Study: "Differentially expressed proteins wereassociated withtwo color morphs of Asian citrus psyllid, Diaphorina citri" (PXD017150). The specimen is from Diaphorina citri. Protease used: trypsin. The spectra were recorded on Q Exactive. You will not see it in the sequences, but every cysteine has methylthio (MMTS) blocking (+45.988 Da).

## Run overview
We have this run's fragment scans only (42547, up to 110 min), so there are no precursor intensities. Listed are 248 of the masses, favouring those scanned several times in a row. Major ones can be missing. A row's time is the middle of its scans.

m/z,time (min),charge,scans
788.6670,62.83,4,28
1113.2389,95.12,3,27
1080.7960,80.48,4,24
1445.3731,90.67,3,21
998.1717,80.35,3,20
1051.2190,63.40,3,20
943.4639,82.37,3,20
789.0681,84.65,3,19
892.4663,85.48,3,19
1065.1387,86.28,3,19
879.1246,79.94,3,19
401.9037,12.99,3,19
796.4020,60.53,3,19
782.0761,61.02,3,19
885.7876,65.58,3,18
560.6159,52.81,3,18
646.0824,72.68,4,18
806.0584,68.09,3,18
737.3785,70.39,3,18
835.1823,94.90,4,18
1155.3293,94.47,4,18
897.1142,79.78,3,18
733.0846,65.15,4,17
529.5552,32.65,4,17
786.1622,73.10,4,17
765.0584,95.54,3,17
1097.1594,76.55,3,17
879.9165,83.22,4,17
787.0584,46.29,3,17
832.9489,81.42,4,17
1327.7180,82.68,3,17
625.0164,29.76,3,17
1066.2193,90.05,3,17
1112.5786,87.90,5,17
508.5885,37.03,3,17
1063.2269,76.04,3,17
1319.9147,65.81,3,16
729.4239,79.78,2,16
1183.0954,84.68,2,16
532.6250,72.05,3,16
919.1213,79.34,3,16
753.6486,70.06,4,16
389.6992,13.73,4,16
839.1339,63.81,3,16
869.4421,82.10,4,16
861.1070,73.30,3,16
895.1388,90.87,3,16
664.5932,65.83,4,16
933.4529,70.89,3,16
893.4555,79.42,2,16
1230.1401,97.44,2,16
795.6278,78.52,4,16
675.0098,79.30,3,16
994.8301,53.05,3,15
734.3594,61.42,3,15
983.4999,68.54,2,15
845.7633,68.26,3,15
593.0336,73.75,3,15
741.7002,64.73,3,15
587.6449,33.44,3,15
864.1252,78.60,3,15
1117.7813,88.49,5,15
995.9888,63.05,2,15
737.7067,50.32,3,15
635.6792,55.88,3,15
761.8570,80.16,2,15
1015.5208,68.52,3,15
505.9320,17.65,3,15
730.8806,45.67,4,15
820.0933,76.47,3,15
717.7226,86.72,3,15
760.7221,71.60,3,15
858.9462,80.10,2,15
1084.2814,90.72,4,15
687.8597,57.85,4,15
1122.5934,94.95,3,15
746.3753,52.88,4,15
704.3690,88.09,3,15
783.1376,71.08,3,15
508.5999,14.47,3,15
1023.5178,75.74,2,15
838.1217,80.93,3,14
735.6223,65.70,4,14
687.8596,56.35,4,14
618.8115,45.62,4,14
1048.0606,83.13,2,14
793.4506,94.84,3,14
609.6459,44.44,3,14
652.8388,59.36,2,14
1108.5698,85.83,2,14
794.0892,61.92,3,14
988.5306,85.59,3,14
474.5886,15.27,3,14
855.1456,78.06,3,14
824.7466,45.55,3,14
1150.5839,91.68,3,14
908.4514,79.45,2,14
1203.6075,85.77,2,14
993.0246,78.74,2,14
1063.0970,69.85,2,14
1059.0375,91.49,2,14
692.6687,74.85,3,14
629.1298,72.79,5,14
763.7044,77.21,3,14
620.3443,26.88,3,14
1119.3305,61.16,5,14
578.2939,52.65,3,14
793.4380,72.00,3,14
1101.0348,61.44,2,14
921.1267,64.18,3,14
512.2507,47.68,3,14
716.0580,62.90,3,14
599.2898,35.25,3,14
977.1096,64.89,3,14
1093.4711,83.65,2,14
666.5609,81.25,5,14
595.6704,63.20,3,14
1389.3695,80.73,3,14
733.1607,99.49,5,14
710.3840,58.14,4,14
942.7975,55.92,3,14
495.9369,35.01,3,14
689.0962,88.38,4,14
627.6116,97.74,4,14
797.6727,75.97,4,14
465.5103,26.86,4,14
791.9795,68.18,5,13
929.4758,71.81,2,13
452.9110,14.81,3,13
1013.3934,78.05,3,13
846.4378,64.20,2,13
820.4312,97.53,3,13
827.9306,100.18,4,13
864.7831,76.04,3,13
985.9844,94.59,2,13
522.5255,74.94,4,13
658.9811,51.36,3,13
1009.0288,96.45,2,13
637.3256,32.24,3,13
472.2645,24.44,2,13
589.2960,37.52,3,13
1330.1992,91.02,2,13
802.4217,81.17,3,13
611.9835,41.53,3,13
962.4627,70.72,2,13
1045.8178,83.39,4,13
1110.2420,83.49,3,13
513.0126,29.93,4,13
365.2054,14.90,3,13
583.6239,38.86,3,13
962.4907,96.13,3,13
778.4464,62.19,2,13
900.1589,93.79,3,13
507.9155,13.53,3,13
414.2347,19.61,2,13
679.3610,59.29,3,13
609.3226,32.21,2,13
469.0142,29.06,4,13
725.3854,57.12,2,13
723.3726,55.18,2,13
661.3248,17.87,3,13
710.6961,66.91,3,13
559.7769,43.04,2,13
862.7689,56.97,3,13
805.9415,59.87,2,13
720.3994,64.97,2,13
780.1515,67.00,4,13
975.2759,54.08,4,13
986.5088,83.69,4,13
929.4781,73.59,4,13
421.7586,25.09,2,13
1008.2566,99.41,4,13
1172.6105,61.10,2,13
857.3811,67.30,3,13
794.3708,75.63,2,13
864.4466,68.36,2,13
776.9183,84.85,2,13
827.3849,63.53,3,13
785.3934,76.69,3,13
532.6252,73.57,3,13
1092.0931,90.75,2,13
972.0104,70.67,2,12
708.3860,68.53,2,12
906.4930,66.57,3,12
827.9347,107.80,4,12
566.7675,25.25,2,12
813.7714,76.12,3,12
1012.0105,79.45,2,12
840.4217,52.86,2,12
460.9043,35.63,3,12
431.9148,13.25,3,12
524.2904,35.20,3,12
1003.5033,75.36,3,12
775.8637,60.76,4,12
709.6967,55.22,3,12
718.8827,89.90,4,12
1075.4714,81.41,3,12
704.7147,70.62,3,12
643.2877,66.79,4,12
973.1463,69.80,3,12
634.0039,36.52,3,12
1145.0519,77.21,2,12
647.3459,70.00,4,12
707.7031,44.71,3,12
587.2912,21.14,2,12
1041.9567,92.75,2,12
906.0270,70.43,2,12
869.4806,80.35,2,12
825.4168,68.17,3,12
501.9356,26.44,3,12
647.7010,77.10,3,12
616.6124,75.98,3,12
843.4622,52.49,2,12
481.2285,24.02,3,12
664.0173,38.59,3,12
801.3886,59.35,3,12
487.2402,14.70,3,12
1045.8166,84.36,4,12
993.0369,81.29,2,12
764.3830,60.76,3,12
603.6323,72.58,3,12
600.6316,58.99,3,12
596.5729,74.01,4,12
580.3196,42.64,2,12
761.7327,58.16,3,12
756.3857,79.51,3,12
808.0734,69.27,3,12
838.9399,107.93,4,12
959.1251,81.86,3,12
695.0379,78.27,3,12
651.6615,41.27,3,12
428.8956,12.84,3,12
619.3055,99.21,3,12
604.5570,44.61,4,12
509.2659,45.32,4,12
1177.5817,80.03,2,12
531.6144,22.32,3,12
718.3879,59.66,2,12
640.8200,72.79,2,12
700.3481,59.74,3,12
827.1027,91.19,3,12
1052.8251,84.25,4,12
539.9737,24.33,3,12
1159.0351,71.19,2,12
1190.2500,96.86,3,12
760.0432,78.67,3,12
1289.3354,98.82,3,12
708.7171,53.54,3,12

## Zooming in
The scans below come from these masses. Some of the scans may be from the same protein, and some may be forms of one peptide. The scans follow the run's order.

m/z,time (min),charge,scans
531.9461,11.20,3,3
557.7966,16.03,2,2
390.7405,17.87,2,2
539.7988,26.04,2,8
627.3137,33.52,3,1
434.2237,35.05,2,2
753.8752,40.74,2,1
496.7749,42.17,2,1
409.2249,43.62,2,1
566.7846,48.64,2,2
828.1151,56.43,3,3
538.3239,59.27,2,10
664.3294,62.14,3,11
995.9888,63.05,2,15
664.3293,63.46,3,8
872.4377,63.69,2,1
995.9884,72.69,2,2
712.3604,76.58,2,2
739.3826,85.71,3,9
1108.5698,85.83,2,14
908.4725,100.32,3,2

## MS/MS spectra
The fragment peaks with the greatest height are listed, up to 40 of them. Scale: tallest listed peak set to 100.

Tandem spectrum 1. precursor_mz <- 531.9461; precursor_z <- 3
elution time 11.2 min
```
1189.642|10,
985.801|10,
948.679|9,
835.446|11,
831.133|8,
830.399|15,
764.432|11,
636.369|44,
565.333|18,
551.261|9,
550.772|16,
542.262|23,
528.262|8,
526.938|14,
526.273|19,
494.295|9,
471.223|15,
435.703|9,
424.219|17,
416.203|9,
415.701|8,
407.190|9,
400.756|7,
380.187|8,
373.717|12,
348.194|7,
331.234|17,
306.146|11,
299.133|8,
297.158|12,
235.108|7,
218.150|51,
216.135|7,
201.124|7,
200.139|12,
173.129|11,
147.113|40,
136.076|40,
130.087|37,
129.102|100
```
Top hit: KGQSKDDAQAAYIAK, 99%
Protein: Acyl-CoA-binding protein homolog 1 isoform X1 (LOC108253865, A0A1S4EPH8)
Assignments:
- 129.102: y1-H2O
- 218.150: y2
- 636.369: y6
- 136.076: imm Y
- 147.113: y1
- 130.087: y1-NH3
- 542.262: b11-NH3++
- 526.273: parent-NH3+++
- 565.333: y5
- 331.234: y3
- 550.772: b11++
- 471.223: b9-NH3++
- 830.399: b8
- 200.139: y2-H2O
- 297.158: b3-NH3
- 306.146: internal AAY
- 764.432: y7
- 494.295: y4
- 407.190: b8-NH3++
- 380.187: b7++
- 415.701: b8++
- 235.108: internal AY
- 216.135: internal SK
- 201.124: y2-NH3
- 348.194: internal AYI

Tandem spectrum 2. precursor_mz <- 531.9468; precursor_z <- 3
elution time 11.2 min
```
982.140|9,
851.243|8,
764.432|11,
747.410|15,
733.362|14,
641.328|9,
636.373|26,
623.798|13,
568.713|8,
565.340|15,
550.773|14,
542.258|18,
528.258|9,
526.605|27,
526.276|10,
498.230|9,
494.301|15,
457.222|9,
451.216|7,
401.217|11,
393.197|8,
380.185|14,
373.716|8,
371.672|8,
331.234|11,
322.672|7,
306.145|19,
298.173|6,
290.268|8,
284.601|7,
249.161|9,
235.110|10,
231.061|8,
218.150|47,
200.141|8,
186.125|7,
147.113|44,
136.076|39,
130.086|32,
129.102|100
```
The same precursor as scan 1 and at about the same time. Recurring here: scan 1's b11++, y1, y2, y3, y4, y5, y6 and y7.
Top hit: KGQSKDDAQAAYIAK, 99%
Protein: Acyl-CoA-binding protein homolog 1 isoform X1 (LOC108253865, A0A1S4EPH8)
Assignments:
- 129.102: y1-H2O
- 218.150: y2
- 147.113: y1
- 136.076: imm Y
- 130.086: y1-NH3
- 636.373: y6
- 306.145: internal AAY
- 542.258: b11-NH3++
- 494.301: y4
- 565.340: y5
- 747.410: y7-NH3
- 380.185: b7++
- 733.362: y14++
- 550.773: b11++
- 623.798: b12-NH3++
- 401.217: b4
- 331.234: y3
- 764.432: y7
- 235.110: internal AY
- 526.276: parent-NH3+++
- 371.672: b7-NH3++
- 231.061: internal DD
- 200.141: y2-H2O
- 322.672: b6++
- 186.125: b2

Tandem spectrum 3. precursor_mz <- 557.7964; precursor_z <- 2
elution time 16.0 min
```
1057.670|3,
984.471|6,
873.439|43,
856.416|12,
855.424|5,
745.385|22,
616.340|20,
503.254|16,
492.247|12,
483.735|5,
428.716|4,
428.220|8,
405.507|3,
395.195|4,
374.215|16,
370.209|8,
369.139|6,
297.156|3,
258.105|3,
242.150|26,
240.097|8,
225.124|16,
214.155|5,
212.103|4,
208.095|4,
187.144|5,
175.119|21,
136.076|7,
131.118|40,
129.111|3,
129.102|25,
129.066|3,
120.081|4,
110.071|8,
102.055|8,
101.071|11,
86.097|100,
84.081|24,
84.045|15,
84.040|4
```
Top hit: LQQELEAQR, 99%
Protein: Cartilage oligomeric matrix protein (LOC103507031, A0A3Q0ITU8)
Assignments:
- 86.097: imm L/I
- 873.439: y7
- 242.150: b2
- 745.385: y6
- 175.119: y1
- 616.340: y5
- 503.254: y4
- 374.215: y3
- 225.124: b2-NH3
- 84.045: imm E-H2O
- 492.247: y8-H2O++
- 856.416: y7-NH3
- 101.071: imm Q
- 370.209: b3
- 428.220: y7-H2O++
- 102.055: imm E
- 984.471: y8-NH3
- 855.424: y7-H2O
- 214.155: a2

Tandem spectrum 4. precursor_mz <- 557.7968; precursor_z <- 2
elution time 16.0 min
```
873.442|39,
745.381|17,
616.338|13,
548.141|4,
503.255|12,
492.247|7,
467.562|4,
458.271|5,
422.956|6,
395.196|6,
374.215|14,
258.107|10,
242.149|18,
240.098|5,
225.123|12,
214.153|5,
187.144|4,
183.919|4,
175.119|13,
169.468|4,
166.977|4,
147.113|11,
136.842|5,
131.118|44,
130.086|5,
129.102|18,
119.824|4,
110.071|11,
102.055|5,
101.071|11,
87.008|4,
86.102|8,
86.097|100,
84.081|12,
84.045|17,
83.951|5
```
The same precursor as scan 3 and at about the same time. Shared peaks include that scan's b2, y1, y3, y4, y5, y6 and y7.
Top hit: LQQELEAQR, 99%
Protein: Cartilage oligomeric matrix protein (LOC103507031, A0A3Q0ITU8)
Assignments:
- 86.097: imm L/I
- 873.442: y7
- 242.149: b2
- 745.381: y6
- 84.045: imm E-H2O
- 374.215: y3
- 616.338: y5
- 175.119: y1
- 503.255: y4
- 225.123: b2-NH3
- 101.071: imm Q
- 258.107: internal QE
- 492.247: y8-H2O++
- 240.098: internal QE-H2O
- 102.055: imm E
- 214.153: a2

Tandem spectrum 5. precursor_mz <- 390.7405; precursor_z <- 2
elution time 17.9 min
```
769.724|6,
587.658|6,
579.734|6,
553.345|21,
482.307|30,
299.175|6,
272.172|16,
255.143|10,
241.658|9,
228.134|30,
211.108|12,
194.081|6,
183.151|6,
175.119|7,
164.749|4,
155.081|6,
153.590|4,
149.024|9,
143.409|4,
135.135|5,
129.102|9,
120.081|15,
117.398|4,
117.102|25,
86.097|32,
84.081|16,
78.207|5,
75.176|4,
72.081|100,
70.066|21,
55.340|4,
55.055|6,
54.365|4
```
Top hit: no reliable match

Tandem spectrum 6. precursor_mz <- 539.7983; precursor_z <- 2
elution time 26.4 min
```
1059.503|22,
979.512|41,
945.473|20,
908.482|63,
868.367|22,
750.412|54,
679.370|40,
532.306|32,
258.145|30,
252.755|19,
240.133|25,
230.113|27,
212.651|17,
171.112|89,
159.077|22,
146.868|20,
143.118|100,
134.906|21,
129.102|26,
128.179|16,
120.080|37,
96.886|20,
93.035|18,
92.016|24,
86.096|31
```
Top hit: VASAAFGSLQK, 99%
Protein: Cytochrome b-c1 complex subunit 2, mitochondrial (LOC103510564, A0A3Q0J125)
Assignments:
- 143.118: a2
- 171.112: b2
- 908.482: y9
- 750.412: y7
- 979.512: y10
- 679.370: y6
- 120.080: imm F
- 532.306: y5
- 86.096: imm L/I
- 258.145: b3
- 230.113: internal ASA
- 129.102: y1-H2O
- 240.133: b3-H2O
- 159.077: internal AS

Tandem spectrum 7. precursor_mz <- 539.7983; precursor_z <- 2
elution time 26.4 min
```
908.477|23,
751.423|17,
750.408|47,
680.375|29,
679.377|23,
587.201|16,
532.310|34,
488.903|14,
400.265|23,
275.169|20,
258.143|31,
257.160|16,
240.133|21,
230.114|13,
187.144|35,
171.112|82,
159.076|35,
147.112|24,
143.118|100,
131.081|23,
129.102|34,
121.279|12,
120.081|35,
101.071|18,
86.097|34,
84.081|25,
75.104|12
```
The same precursor as scan 6 and at about the same time. Shared peaks include that scan's b2, b3, y5, y6, y7 and y9.
Top hit: VASAAFGSLQK, 99%
Protein: Cytochrome b-c1 complex subunit 2, mitochondrial (LOC103510564, A0A3Q0J125)
Assignments:
- 143.118: a2
- 171.112: b2
- 750.408: y7
- 120.081: imm F
- 159.076: internal AS
- 129.102: y1-H2O
- 86.097: imm L/I
- 532.310: y5
- 258.143: b3
- 84.081: imm K-NH3
- 147.112: y1
- 131.081: internal AS-CO
- 679.377: y6
- 908.477: y9
- 240.133: b3-H2O
- 275.169: y2
- 101.071: imm Q
- 257.160: y2-H2O
- 230.114: internal ASA

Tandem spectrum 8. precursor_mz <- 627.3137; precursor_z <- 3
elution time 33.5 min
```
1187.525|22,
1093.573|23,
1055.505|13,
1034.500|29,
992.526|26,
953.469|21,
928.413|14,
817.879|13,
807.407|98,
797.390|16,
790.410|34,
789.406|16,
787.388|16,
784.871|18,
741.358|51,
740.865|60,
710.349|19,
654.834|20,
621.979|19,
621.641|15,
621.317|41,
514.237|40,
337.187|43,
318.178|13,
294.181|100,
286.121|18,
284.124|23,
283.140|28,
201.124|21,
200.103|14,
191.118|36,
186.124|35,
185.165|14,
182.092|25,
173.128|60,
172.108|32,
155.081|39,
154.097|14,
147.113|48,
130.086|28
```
Top hit: QATVGDNTTGKPGMLDFK, 99%
Protein: Acyl-CoA-binding protein homolog 1 isoform X1 (LOC108253865, A0A1S4EPH8)
Assignments:
- 294.181: y2
- 807.407: y7
- 173.128: internal TV-CO
- 740.865: y14++
- 147.113: y1
- 155.081: internal PG
- 186.124: internal GK
- 172.108: a2
- 130.086: y1-NH3
- 283.140: b3-H2O
- 992.526: y9
- 182.092: b2-H2O
- 284.124: b3-NH3
- 1093.573: y10
- 201.124: internal TV
- 654.834: y12++
- 621.979: parent-NH3+++ isotope
- 710.349: y6
- 286.121: internal PGM
- 784.871: b16-H2O++
- 621.641: parent-NH3+++
- 200.103: b2
- 1055.505: b11-H2O

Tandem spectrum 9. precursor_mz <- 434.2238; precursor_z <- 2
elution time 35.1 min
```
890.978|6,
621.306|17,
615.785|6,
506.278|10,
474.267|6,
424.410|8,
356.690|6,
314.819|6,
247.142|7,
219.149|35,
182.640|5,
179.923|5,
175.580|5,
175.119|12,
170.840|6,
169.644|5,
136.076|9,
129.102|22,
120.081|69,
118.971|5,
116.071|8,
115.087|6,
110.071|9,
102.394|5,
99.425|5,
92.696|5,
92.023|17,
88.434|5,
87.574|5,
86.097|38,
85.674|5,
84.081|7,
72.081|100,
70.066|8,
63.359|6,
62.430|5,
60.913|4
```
Top hit: VFDMISR, 75%
Protein: ATP-dependent RNA helicase (LOC103514654, A0A3Q0J4E1), if the peptide is right
Assignments:
- 72.081: imm V
- 120.081: imm F
- 86.097: imm L/I
- 219.149: a2
- 621.306: y5
- 175.119: y1
- 506.278: y4
- 247.142: b2

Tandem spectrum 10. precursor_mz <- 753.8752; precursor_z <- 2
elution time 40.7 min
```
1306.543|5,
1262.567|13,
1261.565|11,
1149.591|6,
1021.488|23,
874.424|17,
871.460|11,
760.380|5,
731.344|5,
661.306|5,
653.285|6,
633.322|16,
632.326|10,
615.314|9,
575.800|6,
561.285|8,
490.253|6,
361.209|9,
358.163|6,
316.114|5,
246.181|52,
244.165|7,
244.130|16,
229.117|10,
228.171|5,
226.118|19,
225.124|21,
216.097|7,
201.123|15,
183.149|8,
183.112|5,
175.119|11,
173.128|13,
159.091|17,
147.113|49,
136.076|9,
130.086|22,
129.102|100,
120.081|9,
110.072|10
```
Top hit: [+42.0106]-SLDKFNQAAEDVK, 99%
Protein: Acyl-CoA-binding protein homolog 1 isoform X1 (LOC108253865, A0A1S4EPH8)
Assignments:
- 129.102: y1-H2O
- 246.181: y2
- 147.113: y1
- 1021.488: y9
- 130.086: y1-NH3
- 225.124: b2-H2O
- 874.424: y8
- 244.130: internal DK
- 633.322: b5
- 201.123: internal LD-CO
- 1262.567: b11 isotope
- 1261.565: b11
- 229.117: internal LD
- 632.326: y6
- 361.209: y3
- 120.081: imm F
- 615.314: b5-H2O
- 561.285: y5
- 1149.591: y10
- 490.253: y4
- 358.163: b3
- 760.380: y7
- 316.114: internal AED
- 228.171: y2-H2O

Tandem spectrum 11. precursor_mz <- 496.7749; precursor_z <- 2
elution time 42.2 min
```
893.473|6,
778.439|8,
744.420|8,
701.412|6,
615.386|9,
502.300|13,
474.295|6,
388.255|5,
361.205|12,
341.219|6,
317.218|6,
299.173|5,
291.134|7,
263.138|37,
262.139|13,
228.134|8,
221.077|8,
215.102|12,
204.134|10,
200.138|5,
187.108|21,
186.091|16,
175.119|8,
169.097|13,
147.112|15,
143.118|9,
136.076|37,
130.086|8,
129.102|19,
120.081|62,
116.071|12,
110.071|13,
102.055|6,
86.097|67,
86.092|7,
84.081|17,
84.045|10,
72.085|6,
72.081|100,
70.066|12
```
Top hit: VDYLNALGK, 99%
Protein: Thioredoxin reductase 1, mitochondrial-like (LOC103522158, A0A1S3DNU0)
Assignments:
- 72.081: imm V
- 86.097: imm L/I
- 136.076: imm Y
- 187.108: a2
- 129.102: y1-H2O
- 84.081: imm K-NH3
- 147.112: y1
- 502.300: y5
- 215.102: b2
- 204.134: y2
- 615.386: y6
- 228.134: internal LN
- 130.086: y1-NH3
- 778.439: y7
- 893.473: y8
- 317.218: y3
- 200.138: internal LN-CO
- 388.255: y4
- 299.173: internal LNA

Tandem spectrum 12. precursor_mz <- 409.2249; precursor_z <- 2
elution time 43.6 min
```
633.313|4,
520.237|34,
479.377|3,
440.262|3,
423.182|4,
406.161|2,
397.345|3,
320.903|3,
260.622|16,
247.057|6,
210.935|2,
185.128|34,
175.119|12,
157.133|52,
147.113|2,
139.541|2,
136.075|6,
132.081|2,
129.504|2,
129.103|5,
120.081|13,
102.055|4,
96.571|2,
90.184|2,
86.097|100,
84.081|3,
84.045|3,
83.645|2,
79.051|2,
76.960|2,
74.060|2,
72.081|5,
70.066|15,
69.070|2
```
Top hit: AIIPCVR, 90%
Protein: ATP-dependent RNA helicase (LOC103514654, A0A3Q0J4E1)
Assignments:
- 86.097: imm L/I
- 157.133: a2
- 185.128: b2
- 520.237: y4
- 260.622: y4++
- 70.066: imm P
- 175.119: y1
- 247.057: internal PC
- 72.081: imm V
- 423.182: y3
- 406.161: y3-NH3

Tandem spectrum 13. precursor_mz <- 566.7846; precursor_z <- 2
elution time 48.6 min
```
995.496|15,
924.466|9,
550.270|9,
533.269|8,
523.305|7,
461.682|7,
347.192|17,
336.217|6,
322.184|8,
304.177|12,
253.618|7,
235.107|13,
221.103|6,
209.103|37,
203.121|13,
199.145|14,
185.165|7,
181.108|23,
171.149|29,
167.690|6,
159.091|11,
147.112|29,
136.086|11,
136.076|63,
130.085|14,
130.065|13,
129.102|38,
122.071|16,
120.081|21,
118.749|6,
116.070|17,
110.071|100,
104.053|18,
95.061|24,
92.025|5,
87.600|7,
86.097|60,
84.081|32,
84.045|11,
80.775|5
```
Top hit: not identified

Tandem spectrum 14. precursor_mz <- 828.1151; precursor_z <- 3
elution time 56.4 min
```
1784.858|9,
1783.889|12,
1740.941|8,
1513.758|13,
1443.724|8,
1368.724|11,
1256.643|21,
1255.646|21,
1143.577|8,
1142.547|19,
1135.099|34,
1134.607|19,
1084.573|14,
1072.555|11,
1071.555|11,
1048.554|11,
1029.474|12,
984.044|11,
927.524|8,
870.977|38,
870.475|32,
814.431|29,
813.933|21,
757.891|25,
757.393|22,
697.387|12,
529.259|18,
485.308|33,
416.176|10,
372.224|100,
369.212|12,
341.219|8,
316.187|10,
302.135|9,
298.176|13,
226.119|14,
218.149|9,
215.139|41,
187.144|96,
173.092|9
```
Top hit: TLTAENILIATGGRPNYPDIPGAK, 99%
Protein: Thioredoxin reductase 1, mitochondrial-like (LOC103522158, A0A1S3DNU0)
Assignments:
- 372.224: y4
- 187.144: a2
- 215.139: b2
- 870.977: y17++ isotope
- 1135.099: y22++ isotope
- 485.308: y5
- 870.475: y17++
- 814.431: y16++ isotope
- 757.891: y15++ isotope
- 757.393: y15++
- 813.933: y16++
- 1134.607: y22++
- 226.119: internal PGA
- 298.176: b3-H2O
- 1513.758: y15
- 697.387: y7
- 369.212: b4-H2O
- 1048.554: y20++
- 1072.555: y10 isotope
- 1071.555: y10
- 984.044: y19++
- 416.176: internal TAEN
- 316.187: b3
- 173.092: internal TA
- 218.149: y2
- 302.135: internal TAE
- 341.219: internal NIL

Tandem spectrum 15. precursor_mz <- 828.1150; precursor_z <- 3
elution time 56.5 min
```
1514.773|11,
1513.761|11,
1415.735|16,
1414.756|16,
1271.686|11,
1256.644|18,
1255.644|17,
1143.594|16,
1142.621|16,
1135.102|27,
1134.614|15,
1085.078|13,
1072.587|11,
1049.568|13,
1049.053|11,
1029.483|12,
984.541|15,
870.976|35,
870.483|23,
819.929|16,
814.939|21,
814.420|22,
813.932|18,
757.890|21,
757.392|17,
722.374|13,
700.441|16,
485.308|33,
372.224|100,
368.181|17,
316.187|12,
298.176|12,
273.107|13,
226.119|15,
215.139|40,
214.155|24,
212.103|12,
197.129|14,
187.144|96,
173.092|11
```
The same precursor as scan 14 and at about the same time. Shared peaks include scan 14's b2, b3, y4, y5, y15++, y16++ and y17++.
Top hit: TLTAENILIATGGRPNYPDIPGAK, 90%
Protein: Thioredoxin reductase 1, mitochondrial-like (LOC103522158, A0A1S3DNU0)
Assignments:
- 372.224: y4
- 187.144: a2
- 215.139: b2
- 485.308: y5
- 870.483: y17++
- 757.890: y15++ isotope
- 813.932: y16++
- 757.392: y15++
- 226.119: internal PGA
- 197.129: b2-H2O
- 212.103: internal PN
- 298.176: b3-H2O
- 316.187: b3
- 173.092: internal TA

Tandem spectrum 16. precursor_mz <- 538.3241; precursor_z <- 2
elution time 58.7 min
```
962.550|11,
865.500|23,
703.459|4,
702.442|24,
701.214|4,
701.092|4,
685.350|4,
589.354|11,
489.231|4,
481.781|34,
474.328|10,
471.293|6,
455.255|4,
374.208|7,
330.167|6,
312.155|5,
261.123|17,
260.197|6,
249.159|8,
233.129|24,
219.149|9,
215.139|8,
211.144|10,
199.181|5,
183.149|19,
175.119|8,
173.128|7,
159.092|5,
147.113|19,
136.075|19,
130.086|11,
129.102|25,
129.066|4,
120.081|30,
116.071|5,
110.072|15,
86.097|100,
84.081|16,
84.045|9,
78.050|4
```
Top hit: LPYIDTLLK, 99%
Protein: Cytochrome b-c1 complex subunit 2, mitochondrial (LOC103510564, A0A3Q0J125)
Assignments:
- 86.097: imm L/I
- 481.781: y8++
- 129.102: y1-H2O
- 233.129: internal PY-CO
- 702.442: y6
- 865.500: y7
- 183.149: a2
- 136.075: imm Y
- 147.113: y1
- 261.123: internal PY
- 84.081: imm K-NH3
- 962.550: y8
- 589.354: y5
- 130.086: y1-NH3
- 211.144: b2
- 474.328: y4
- 215.139: internal TL
- 374.208: b3
- 330.167: internal IDT
- 260.197: y2
- 312.155: internal IDT-H2O
- 685.350: b6-H2O
- 489.231: internal PYID

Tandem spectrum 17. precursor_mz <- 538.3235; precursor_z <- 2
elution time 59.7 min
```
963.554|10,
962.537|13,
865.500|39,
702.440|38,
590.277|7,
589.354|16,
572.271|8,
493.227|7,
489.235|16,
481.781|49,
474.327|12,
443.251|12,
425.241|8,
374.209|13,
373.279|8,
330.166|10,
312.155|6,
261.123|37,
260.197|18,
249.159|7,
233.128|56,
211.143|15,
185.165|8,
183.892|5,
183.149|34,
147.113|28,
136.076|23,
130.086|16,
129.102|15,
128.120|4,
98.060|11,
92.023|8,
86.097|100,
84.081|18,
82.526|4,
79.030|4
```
Same precursor as scan 16. Recurring here: that scan's b3, y1, y2, y4, y5, y6, y7 and y8++.
Top hit: LPYIDTLLK, 99%
Protein: Cytochrome b-c1 complex subunit 2, mitochondrial (LOC103510564, A0A3Q0J125)
Assignments:
- 86.097: imm L/I
- 233.128: internal PY-CO
- 481.781: y8++
- 865.500: y7
- 702.440: y6
- 261.123: internal PY
- 183.149: a2
- 147.113: y1
- 136.076: imm Y
- 260.197: y2
- 84.081: imm K-NH3
- 489.235: internal PYID
- 589.354: y5
- 130.086: y1-NH3
- 211.143: b2
- 129.102: y1-H2O
- 374.209: b3
- 443.251: internal IDTL
- 474.327: y4
- 330.166: internal IDT
- 373.279: y3
- 590.277: internal PYIDT
- 493.227: internal YIDT
- 312.155: internal IDT-H2O

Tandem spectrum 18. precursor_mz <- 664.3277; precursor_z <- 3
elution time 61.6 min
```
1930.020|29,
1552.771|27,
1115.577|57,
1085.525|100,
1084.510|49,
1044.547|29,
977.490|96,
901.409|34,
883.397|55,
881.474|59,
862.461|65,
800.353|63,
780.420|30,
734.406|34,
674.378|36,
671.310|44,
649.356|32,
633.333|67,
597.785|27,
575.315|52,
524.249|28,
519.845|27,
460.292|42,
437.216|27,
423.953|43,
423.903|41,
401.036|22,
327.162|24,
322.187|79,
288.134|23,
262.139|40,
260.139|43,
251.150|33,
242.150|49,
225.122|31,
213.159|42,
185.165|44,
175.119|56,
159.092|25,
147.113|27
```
Top hit: HLADSFETLDSTVDSVVR, 99%
Protein: Cytochrome b-c1 complex subunit 2, mitochondrial (LOC103510564, A0A3Q0J125)
Assignments:
- 977.490: y9
- 322.187: b3
- 862.461: y8
- 800.353: b7
- 175.119: y1
- 883.397: b8-H2O
- 575.315: y5
- 671.310: b6
- 460.292: y4
- 674.378: y6
- 901.409: b8
- 251.150: b2
- 524.249: b5
- 437.216: b4
- 327.162: b6-H2O++

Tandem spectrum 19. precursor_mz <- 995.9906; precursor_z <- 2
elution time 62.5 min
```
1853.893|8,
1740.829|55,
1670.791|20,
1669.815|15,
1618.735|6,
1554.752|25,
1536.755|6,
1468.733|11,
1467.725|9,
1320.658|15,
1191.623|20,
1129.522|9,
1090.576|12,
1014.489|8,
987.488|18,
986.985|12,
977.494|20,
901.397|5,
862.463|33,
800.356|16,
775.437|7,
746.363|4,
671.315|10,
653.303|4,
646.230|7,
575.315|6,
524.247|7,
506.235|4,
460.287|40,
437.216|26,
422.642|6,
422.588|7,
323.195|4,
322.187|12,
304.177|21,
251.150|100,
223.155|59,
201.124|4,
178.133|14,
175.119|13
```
Same neutral mass as scan 18, at another charge. Shared peaks include that scan's b6, b7, b8, y1, y4, y5, y8 and y9.
Top hit: HLADSFETLDSTVDSVVR, 99%
Protein: Cytochrome b-c1 complex subunit 2, mitochondrial (LOC103510564, A0A3Q0J125)
Assignments:
- 251.150: b2
- 223.155: a2
- 1740.829: y16
- 460.287: y4
- 862.463: y8
- 437.216: b4
- 1554.752: y14
- 304.177: b3-H2O
- 977.494: y9
- 1191.623: y11
- 987.488: parent-NH3++
- 800.356: b7
- 1669.815: y15
- 1320.658: y12
- 175.119: y1
- 1090.576: y10
- 986.985: parent-H2O++
- 322.187: b3
- 1468.733: y13 isotope
- 671.315: b6
- 1129.522: b10
- 1467.725: y13
- 1014.489: b9
- 1853.893: y17
- 524.247: b5
- 775.437: y7
- 575.315: y5
- 1618.735: b15
- 1536.755: y14-H2O
- 901.397: b8
- 201.124: internal TV
- 653.303: b6-H2O
- 506.235: b5-H2O

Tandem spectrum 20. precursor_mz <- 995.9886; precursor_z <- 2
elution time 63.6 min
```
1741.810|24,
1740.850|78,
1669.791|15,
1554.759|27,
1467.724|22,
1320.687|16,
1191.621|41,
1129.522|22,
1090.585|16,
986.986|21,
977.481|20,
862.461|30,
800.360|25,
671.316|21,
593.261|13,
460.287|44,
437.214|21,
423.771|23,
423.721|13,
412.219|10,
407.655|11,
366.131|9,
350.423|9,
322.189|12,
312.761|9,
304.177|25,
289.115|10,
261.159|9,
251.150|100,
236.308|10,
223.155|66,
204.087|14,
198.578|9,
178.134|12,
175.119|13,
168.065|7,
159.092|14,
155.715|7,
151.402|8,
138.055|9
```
The same neutral mass as scan 18, in a different charge state, but 2 min later. Shared peaks include scan 18's b3, b4, b6, b7, y1, y4, y8 and y9.
Top hit: HLADSFETLDSTVDSVVR, 99%
Protein: Cytochrome b-c1 complex subunit 2, mitochondrial (LOC103510564, A0A3Q0J125)
Assignments:
- 251.150: b2
- 1740.850: y16
- 223.155: a2
- 460.287: y4
- 1191.621: y11
- 862.461: y8
- 1554.759: y14
- 800.360: b7
- 304.177: b3-H2O
- 1467.724: y13
- 1129.522: b10
- 986.986: parent-H2O++
- 671.316: b6
- 437.214: b4
- 977.481: y9
- 1090.585: y10
- 1320.687: y12
- 1669.791: y15
- 175.119: y1
- 322.189: b3

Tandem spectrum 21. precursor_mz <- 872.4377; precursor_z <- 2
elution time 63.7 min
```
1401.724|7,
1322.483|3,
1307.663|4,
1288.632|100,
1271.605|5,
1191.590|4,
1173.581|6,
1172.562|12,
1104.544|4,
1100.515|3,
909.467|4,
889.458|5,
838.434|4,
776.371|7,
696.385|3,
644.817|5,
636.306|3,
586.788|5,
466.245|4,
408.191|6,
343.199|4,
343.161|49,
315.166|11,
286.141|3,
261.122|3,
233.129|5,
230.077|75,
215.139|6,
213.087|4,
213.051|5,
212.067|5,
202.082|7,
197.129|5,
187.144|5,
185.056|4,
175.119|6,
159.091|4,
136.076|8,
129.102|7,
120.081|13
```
Top hit: DNLLPSNTIFYGYAR, 99%
Protein: Glucose-6-phosphate 1-dehydrogenase (LOC103506864, A0A1S3CWZ0)
Assignments:
- 1288.632: y11
- 230.077: b2
- 343.161: b3
- 120.081: imm F
- 315.166: a3
- 136.076: imm Y
- 776.371: y6
- 1401.724: y12
- 202.082: a2
- 175.119: y1
- 1173.581: y10-H2O
- 215.139: internal TI
- 213.051: b2-NH3
- 1271.605: y11-NH3
- 197.129: internal TI-H2O
- 187.144: internal TI-CO
- 889.458: y7
- 212.067: b2-H2O
- 644.817: y11++
- 1104.544: y9
- 1191.590: y10
- 466.245: y4
- 636.306: y11-NH3++

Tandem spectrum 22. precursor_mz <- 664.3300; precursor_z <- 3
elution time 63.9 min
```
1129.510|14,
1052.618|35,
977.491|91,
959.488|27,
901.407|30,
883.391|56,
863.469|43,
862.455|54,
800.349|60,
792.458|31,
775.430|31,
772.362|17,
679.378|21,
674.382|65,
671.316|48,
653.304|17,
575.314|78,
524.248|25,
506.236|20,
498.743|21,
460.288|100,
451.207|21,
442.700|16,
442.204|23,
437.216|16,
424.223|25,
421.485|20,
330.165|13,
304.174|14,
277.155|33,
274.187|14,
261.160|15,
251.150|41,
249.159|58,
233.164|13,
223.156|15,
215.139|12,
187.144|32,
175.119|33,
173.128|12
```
Same neutral mass as scan 19, in a different charge state. The peaks in common include scan 19's b8, b10, y1, y4, y5, y7, y8 and y9.
Top hit: HLADSFETLDSTVDSVVR, 99%
Protein: Cytochrome b-c1 complex subunit 2, mitochondrial (LOC103510564, A0A3Q0J125)
Assignments:
- 460.288: y4
- 977.491: y9
- 575.314: y5
- 674.382: y6
- 800.349: b7
- 883.391: b8-H2O
- 862.455: y8
- 671.316: b6
- 251.150: b2
- 175.119: y1
- 187.144: internal TL-CO
- 775.430: y7
- 901.407: b8
- 959.488: y9-H2O
- 524.248: b5
- 442.204: b8-H2O++
- 451.207: b8++
- 498.743: b9-H2O++
- 506.236: b5-H2O
- 772.362: a7
- 653.304: b6-H2O
- 437.216: b4
- 223.156: a2
- 304.174: b3-H2O
- 274.187: y2
- 1129.510: b10
- 330.165: internal TLD
- 215.139: internal TL

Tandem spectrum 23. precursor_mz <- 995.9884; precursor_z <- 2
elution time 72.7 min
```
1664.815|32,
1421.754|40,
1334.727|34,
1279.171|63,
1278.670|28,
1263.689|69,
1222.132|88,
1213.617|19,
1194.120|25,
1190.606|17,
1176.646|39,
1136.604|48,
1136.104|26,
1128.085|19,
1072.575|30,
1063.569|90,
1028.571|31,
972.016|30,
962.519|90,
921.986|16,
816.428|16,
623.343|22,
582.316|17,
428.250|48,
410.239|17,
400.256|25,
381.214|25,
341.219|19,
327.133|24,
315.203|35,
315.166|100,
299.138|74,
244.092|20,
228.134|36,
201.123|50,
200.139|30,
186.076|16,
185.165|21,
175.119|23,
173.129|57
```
Top hit: YYGGESASITPLEELFSK, 99%
Protein: Rab GDP dissociation inhibitor (LOC103517990, A0A1S3DGW3)
Assignments:
- 962.519: y8
- 1063.569: y9
- 299.138: a2
- 1263.689: y11
- 1421.754: y13
- 1176.646: y10
- 1334.727: y12
- 1664.815: y16
- 381.214: y3
- 327.133: b2
- 623.343: y5
- 244.092: internal GGE
- 582.316: internal PLEEL

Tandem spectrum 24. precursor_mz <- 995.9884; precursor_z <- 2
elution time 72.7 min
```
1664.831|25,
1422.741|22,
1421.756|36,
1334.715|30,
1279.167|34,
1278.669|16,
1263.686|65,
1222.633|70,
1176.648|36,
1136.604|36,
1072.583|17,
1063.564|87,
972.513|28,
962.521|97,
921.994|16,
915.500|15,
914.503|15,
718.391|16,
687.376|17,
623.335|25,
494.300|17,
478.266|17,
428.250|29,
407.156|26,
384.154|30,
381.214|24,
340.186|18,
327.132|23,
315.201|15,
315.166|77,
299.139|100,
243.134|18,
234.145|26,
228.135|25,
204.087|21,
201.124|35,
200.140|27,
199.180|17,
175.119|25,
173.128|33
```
Same precursor as scan 23 and at about the same time. Recurring here: scan 23's y5, y8, y9, y10, y11, y12, y13 and y16.
Top hit: YYGGESASITPLEELFSK, 99%
Protein: Rab GDP dissociation inhibitor (LOC103517990, A0A1S3DGW3)
Assignments:
- 299.139: a2
- 962.521: y8
- 1063.564: y9
- 1263.686: y11
- 1421.756: y13
- 1176.648: y10
- 201.124: internal SI
- 173.128: internal SI-CO
- 1334.715: y12
- 384.154: b3
- 407.156: internal YGGE
- 234.145: y2
- 623.335: y5
- 1664.831: y16
- 381.214: y3
- 327.132: b2
- 243.134: internal LE
- 340.186: internal PLE
- 494.300: y4

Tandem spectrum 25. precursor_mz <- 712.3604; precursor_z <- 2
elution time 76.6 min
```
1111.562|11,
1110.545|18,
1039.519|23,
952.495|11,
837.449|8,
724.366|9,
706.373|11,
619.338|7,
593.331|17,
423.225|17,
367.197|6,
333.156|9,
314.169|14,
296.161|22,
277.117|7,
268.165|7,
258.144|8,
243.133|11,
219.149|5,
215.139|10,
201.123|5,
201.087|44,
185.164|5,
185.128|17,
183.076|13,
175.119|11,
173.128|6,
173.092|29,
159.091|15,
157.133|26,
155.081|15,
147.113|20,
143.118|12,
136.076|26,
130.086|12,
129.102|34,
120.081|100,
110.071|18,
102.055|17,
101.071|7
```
Top hit: EALASDLMGLFEK, 99%
Protein: Rab GDP dissociation inhibitor (LOC103517990, A0A1S3DGW3)
Assignments:
- 120.081: imm F
- 201.087: b2
- 129.102: y1-H2O
- 173.092: a2
- 157.133: internal AL-CO
- 1039.519: y9
- 296.161: b3-H2O
- 147.113: y1
- 1110.545: y10
- 102.055: a1
- 423.225: y3
- 593.331: y5
- 185.128: internal AL
- 314.169: b3
- 183.076: b2-H2O
- 130.086: y1-NH3
- 706.373: y6-H2O
- 952.495: y8
- 724.366: y6
- 258.144: y2-H2O
- 837.449: y7
- 277.117: internal FE
- 367.197: b4-H2O

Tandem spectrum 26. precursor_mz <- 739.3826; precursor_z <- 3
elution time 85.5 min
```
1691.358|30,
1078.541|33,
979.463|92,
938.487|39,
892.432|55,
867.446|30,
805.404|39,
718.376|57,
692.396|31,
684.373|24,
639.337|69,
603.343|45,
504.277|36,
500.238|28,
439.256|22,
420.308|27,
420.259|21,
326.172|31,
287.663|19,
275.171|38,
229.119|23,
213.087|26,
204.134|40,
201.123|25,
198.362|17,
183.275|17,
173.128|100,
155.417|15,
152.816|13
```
Top hit: SLPDLLAEVEAVSSSDVSAAAGK, 90%
Protein: Cytochrome b-c1 complex subunit 2, mitochondrial (LOC103510564, A0A3Q0J125)
Assignments:
- 173.128: a2
- 979.463: y11
- 639.337: internal PDLLAE
- 718.376: y8
- 892.432: y10
- 603.343: y7
- 204.134: y2
- 805.404: y9
- 275.171: y3
- 504.277: y6
- 1078.541: y12
- 692.396: b7-H2O
- 326.172: internal LPD
- 213.087: internal PD
- 201.123: b2
- 229.119: internal DL
- 439.256: internal LPDL

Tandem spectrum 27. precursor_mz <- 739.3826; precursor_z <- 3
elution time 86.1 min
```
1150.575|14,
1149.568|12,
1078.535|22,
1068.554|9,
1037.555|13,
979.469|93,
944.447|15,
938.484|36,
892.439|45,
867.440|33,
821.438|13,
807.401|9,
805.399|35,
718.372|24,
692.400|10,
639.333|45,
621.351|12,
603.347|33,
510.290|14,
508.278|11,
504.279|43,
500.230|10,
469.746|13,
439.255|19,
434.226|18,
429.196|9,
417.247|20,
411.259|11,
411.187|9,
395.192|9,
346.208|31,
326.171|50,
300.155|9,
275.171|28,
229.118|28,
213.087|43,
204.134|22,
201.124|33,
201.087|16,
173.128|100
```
The same precursor as scan 26. Recurring here: scan 26's y3, y6, y7, y8, y9, y10, y11 and y12.
Top hit: SLPDLLAEVEAVSSSDVSAAAGK, 99%
Protein: Cytochrome b-c1 complex subunit 2, mitochondrial (LOC103510564, A0A3Q0J125)
Assignments:
- 173.128: a2
- 979.469: y11
- 326.171: internal LPD
- 892.439: y10
- 639.333: internal PDLLAE
- 504.279: y6
- 213.087: internal PD
- 805.399: y9
- 603.347: y7
- 201.124: b2
- 346.208: y4
- 275.171: y3
- 229.118: internal DL
- 718.372: y8
- 1078.535: y12
- 204.134: y2
- 417.247: y5
- 439.255: internal LPDL
- 201.087: internal AE
- 510.290: internal PDLLA
- 1150.575: y13 isotope
- 821.438: b8-H2O
- 1149.568: y13
- 621.351: b6-H2O
- 508.278: b5-H2O
- 692.400: b7-H2O
- 395.192: b4-H2O
- 300.155: internal AEV
- 429.196: internal AEVE

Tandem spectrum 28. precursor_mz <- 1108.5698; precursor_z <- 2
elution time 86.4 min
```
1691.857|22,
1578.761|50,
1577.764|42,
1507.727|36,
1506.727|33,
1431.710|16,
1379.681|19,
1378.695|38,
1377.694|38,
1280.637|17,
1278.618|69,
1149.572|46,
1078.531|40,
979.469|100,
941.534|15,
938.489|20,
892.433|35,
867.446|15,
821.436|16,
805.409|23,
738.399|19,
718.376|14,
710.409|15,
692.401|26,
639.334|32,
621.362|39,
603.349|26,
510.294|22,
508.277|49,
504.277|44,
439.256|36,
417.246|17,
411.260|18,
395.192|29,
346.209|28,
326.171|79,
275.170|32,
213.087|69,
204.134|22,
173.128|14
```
The same neutral mass as scan 26, in a different charge state. Shared peaks include scan 26's y3, y6, y7, y8, y9, y10, y11 and y12.
Top hit: SLPDLLAEVEAVSSSDVSAAAGK, 99%
Protein: Cytochrome b-c1 complex subunit 2, mitochondrial (LOC103510564, A0A3Q0J125)
Assignments:
- 979.469: y11
- 326.171: internal LPD
- 213.087: internal PD
- 1278.618: y14
- 1578.761: y17 isotope
- 508.277: b5-H2O
- 1149.572: y13
- 504.277: y6
- 1577.764: y17
- 1078.531: y12
- 621.362: b6-H2O
- 1378.695: y15 isotope
- 1377.694: y15
- 1507.727: y16 isotope
- 439.256: internal LPDL
- 892.433: y10
- 1506.727: y16
- 639.334: internal PDLLAE
- 275.170: y3
- 395.192: b4-H2O
- 346.209: y4
- 692.401: b7-H2O
- 603.349: y7
- 805.409: y9
- 204.134: y2
- 510.294: internal PDLLA
- 417.246: y5
- 821.436: b8-H2O
- 710.409: b7
- 173.128: a2
- 718.376: y8

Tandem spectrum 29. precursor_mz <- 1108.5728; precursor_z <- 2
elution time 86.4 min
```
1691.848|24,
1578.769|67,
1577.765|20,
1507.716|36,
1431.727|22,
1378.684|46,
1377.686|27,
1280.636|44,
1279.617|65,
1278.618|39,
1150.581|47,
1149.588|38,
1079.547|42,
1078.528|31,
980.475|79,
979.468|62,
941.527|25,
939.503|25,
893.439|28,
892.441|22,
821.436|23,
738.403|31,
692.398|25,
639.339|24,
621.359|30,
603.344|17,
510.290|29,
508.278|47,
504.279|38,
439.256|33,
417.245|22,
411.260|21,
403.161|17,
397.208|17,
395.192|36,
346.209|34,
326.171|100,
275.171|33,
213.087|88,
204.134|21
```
The same neutral mass as scan 26, in a different charge state. Recurring here: scan 26's y2, y3, y6, y7, y10, y11 and y12.
Top hit: SLPDLLAEVEAVSSSDVSAAAGK, 99%
Protein: Cytochrome b-c1 complex subunit 2, mitochondrial (LOC103510564, A0A3Q0J125)
Assignments:
- 326.171: internal LPD
- 979.468: y11
- 508.278: b5-H2O
- 1150.581: y13 isotope
- 1278.618: y14
- 1149.588: y13
- 504.279: y6
- 395.192: b4-H2O
- 346.209: y4
- 439.256: internal LPDL
- 275.171: y3
- 1078.528: y12
- 621.359: b6-H2O
- 510.290: internal PDLLA
- 1377.686: y15
- 692.398: b7-H2O
- 639.339: internal PDLLAE
- 821.436: b8-H2O
- 417.245: y5
- 892.441: y10
- 204.134: y2
- 1577.765: y17
- 603.344: y7

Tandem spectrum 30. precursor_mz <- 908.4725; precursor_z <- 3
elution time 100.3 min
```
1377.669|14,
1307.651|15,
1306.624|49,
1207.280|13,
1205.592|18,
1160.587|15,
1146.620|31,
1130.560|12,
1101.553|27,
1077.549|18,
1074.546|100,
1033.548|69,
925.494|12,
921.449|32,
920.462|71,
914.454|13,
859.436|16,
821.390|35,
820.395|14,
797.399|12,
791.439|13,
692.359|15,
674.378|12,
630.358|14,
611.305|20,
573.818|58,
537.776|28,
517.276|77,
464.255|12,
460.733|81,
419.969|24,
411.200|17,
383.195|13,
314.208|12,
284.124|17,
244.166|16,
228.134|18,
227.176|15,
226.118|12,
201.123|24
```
Top hit: HLNNDVQVILLSATMPADVLDVSMK, 99%
Protein: ATP-dependent RNA helicase (LOC103514654, A0A3Q0J4E1)
Assignments:
- 1074.546: y10
- 460.733: b8++
- 517.276: b9++
- 920.462: b8
- 1033.548: b9
- 573.818: b10++
- 1306.624: y12
- 821.390: b7
- 1146.620: b10
- 537.776: y10++
- 201.123: internal LS
- 611.305: internal PADVLD
- 228.134: internal LN
- 1205.592: y11
- 411.200: b7++
- 284.124: internal PAD
- 227.176: internal IL
- 692.359: y6
- 630.358: b11++
- 1377.669: y13
- 383.195: internal PADV
- 791.439: y7
- 314.208: internal LLS
- 464.255: y4

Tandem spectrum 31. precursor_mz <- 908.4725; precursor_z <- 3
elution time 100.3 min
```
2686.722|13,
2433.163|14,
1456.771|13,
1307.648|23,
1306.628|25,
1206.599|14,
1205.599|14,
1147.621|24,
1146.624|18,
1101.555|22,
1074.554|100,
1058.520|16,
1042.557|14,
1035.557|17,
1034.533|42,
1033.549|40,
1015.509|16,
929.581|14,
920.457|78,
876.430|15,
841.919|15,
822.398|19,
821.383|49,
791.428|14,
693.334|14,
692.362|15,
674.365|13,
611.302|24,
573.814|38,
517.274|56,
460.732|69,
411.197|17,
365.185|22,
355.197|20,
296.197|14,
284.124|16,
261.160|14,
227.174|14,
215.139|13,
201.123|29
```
Same precursor as scan 30 and at about the same time. Recurring here: that scan's b9++, b10, b10++, y6, y7, y10, y11 and y12.
Top hit: HLNNDVQVILLSATMPADVLDVSMK, 90%
Protein: ATP-dependent RNA helicase (LOC103514654, A0A3Q0J4E1)
Assignments:
- 1074.554: y10
- 920.457: b8
- 460.732: b8++
- 517.274: b9++
- 821.383: b7
- 1033.549: b9
- 573.814: b10++
- 201.123: internal LS
- 1306.628: y12
- 611.302: internal PADVLD
- 1147.621: b10 isotope
- 365.185: y3
- 1146.624: b10
- 411.197: b7++
- 284.124: internal PAD
- 692.362: y6
- 791.428: y7
- 1206.599: y11 isotope
- 1205.599: y11
- 693.334: b6
- 227.174: internal IL
- 674.365: y6-H2O

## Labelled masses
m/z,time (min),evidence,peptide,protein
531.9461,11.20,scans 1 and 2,KGQSKDDAQAAYIAK,Acyl-CoA-binding protein homolog 1 isoform X1 (A0A1S4EPH8)
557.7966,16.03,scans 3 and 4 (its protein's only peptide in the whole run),LQQELEAQR,Cartilage oligomeric matrix protein (A0A3Q0ITU8) (rests on one peptide)
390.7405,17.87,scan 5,unlabelled,-
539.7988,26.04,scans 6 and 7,VASAAFGSLQK,"Cytochrome b-c1 complex subunit 2, mitochondrial (A0A3Q0J125)"
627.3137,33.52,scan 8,QATVGDNTTGKPGMLDFK,Acyl-CoA-binding protein homolog 1 isoform X1 (A0A1S4EPH8)
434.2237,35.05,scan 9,VFDMISR (uncertain),"ATP-dependent RNA helicase (A0A3Q0J4E1), if the peptide is right"
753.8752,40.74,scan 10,[+42.0106]-SLDKFNQAAEDVK,Acyl-CoA-binding protein homolog 1 isoform X1 (A0A1S4EPH8)
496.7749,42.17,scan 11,VDYLNALGK,"Thioredoxin reductase 1, mitochondrial-like (A0A1S3DNU0)"
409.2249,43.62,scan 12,AIIPCVR,ATP-dependent RNA helicase (A0A3Q0J4E1)
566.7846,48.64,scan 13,unlabelled,-
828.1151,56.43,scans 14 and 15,TLTAENILIATGGRPNYPDIPGAK,"Thioredoxin reductase 1, mitochondrial-like (A0A1S3DNU0)"
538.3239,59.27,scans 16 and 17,LPYIDTLLK,"Cytochrome b-c1 complex subunit 2, mitochondrial (A0A3Q0J125)"
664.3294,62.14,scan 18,HLADSFETLDSTVDSVVR,"Cytochrome b-c1 complex subunit 2, mitochondrial (A0A3Q0J125)"
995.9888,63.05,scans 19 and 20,HLADSFETLDSTVDSVVR,"Cytochrome b-c1 complex subunit 2, mitochondrial (A0A3Q0J125)"
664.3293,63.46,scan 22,HLADSFETLDSTVDSVVR,"Cytochrome b-c1 complex subunit 2, mitochondrial (A0A3Q0J125)"
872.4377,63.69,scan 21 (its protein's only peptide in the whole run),DNLLPSNTIFYGYAR,Glucose-6-phosphate 1-dehydrogenase (A0A1S3CWZ0) (rests on one peptide)
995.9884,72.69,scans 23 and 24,YYGGESASITPLEELFSK,Rab GDP dissociation inhibitor (A0A1S3DGW3)
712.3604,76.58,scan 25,EALASDLMGLFEK,Rab GDP dissociation inhibitor (A0A1S3DGW3)
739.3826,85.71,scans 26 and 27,SLPDLLAEVEAVSSSDVSAAAGK,"Cytochrome b-c1 complex subunit 2, mitochondrial (A0A3Q0J125)"
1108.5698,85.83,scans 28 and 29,SLPDLLAEVEAVSSSDVSAAAGK,"Cytochrome b-c1 complex subunit 2, mitochondrial (A0A3Q0J125)"
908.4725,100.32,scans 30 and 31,HLNNDVQVILLSATMPADVLDVSMK,ATP-dependent RNA helicase (A0A3Q0J4E1)

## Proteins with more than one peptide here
- Scans 1, 2, 8 and 10: 3 peptides of Acyl-CoA-binding protein homolog 1 isoform X1 (LOC108253865, A0A1S4EPH8). These scans cover residues 2-14, 34-51 and 63-77 of its 88 residues.
- Scans 6, 7, 16, 17, 18, 19, 20, 22, 26, 27, 28 and 29: 4 peptides of Cytochrome b-c1 complex subunit 2, mitochondrial (LOC103510564, A0A3Q0J125). These scans cover residues 311-328, 338-360 and 366-385 of its 385 residues.
- Scans 11, 14 and 15: 2 peptides of Thioredoxin reductase 1, mitochondrial-like (LOC103522158, A0A1S3DNU0). These scans cover residues 19-27 and 45-68 of its 102 residues.
- Scans 12, 30 and 31: 2 peptides of ATP-dependent RNA helicase (LOC103514654, A0A3Q0J4E1). These scans cover residues 77-83 and 216-240 of its 302 residues. Scan 9 may belong here too.
- Scans 23, 24 and 25: 2 peptides of Rab GDP dissociation inhibitor (LOC103517990, A0A1S3DGW3). These scans cover residues 38-55 and 125-137 of its 441 residues.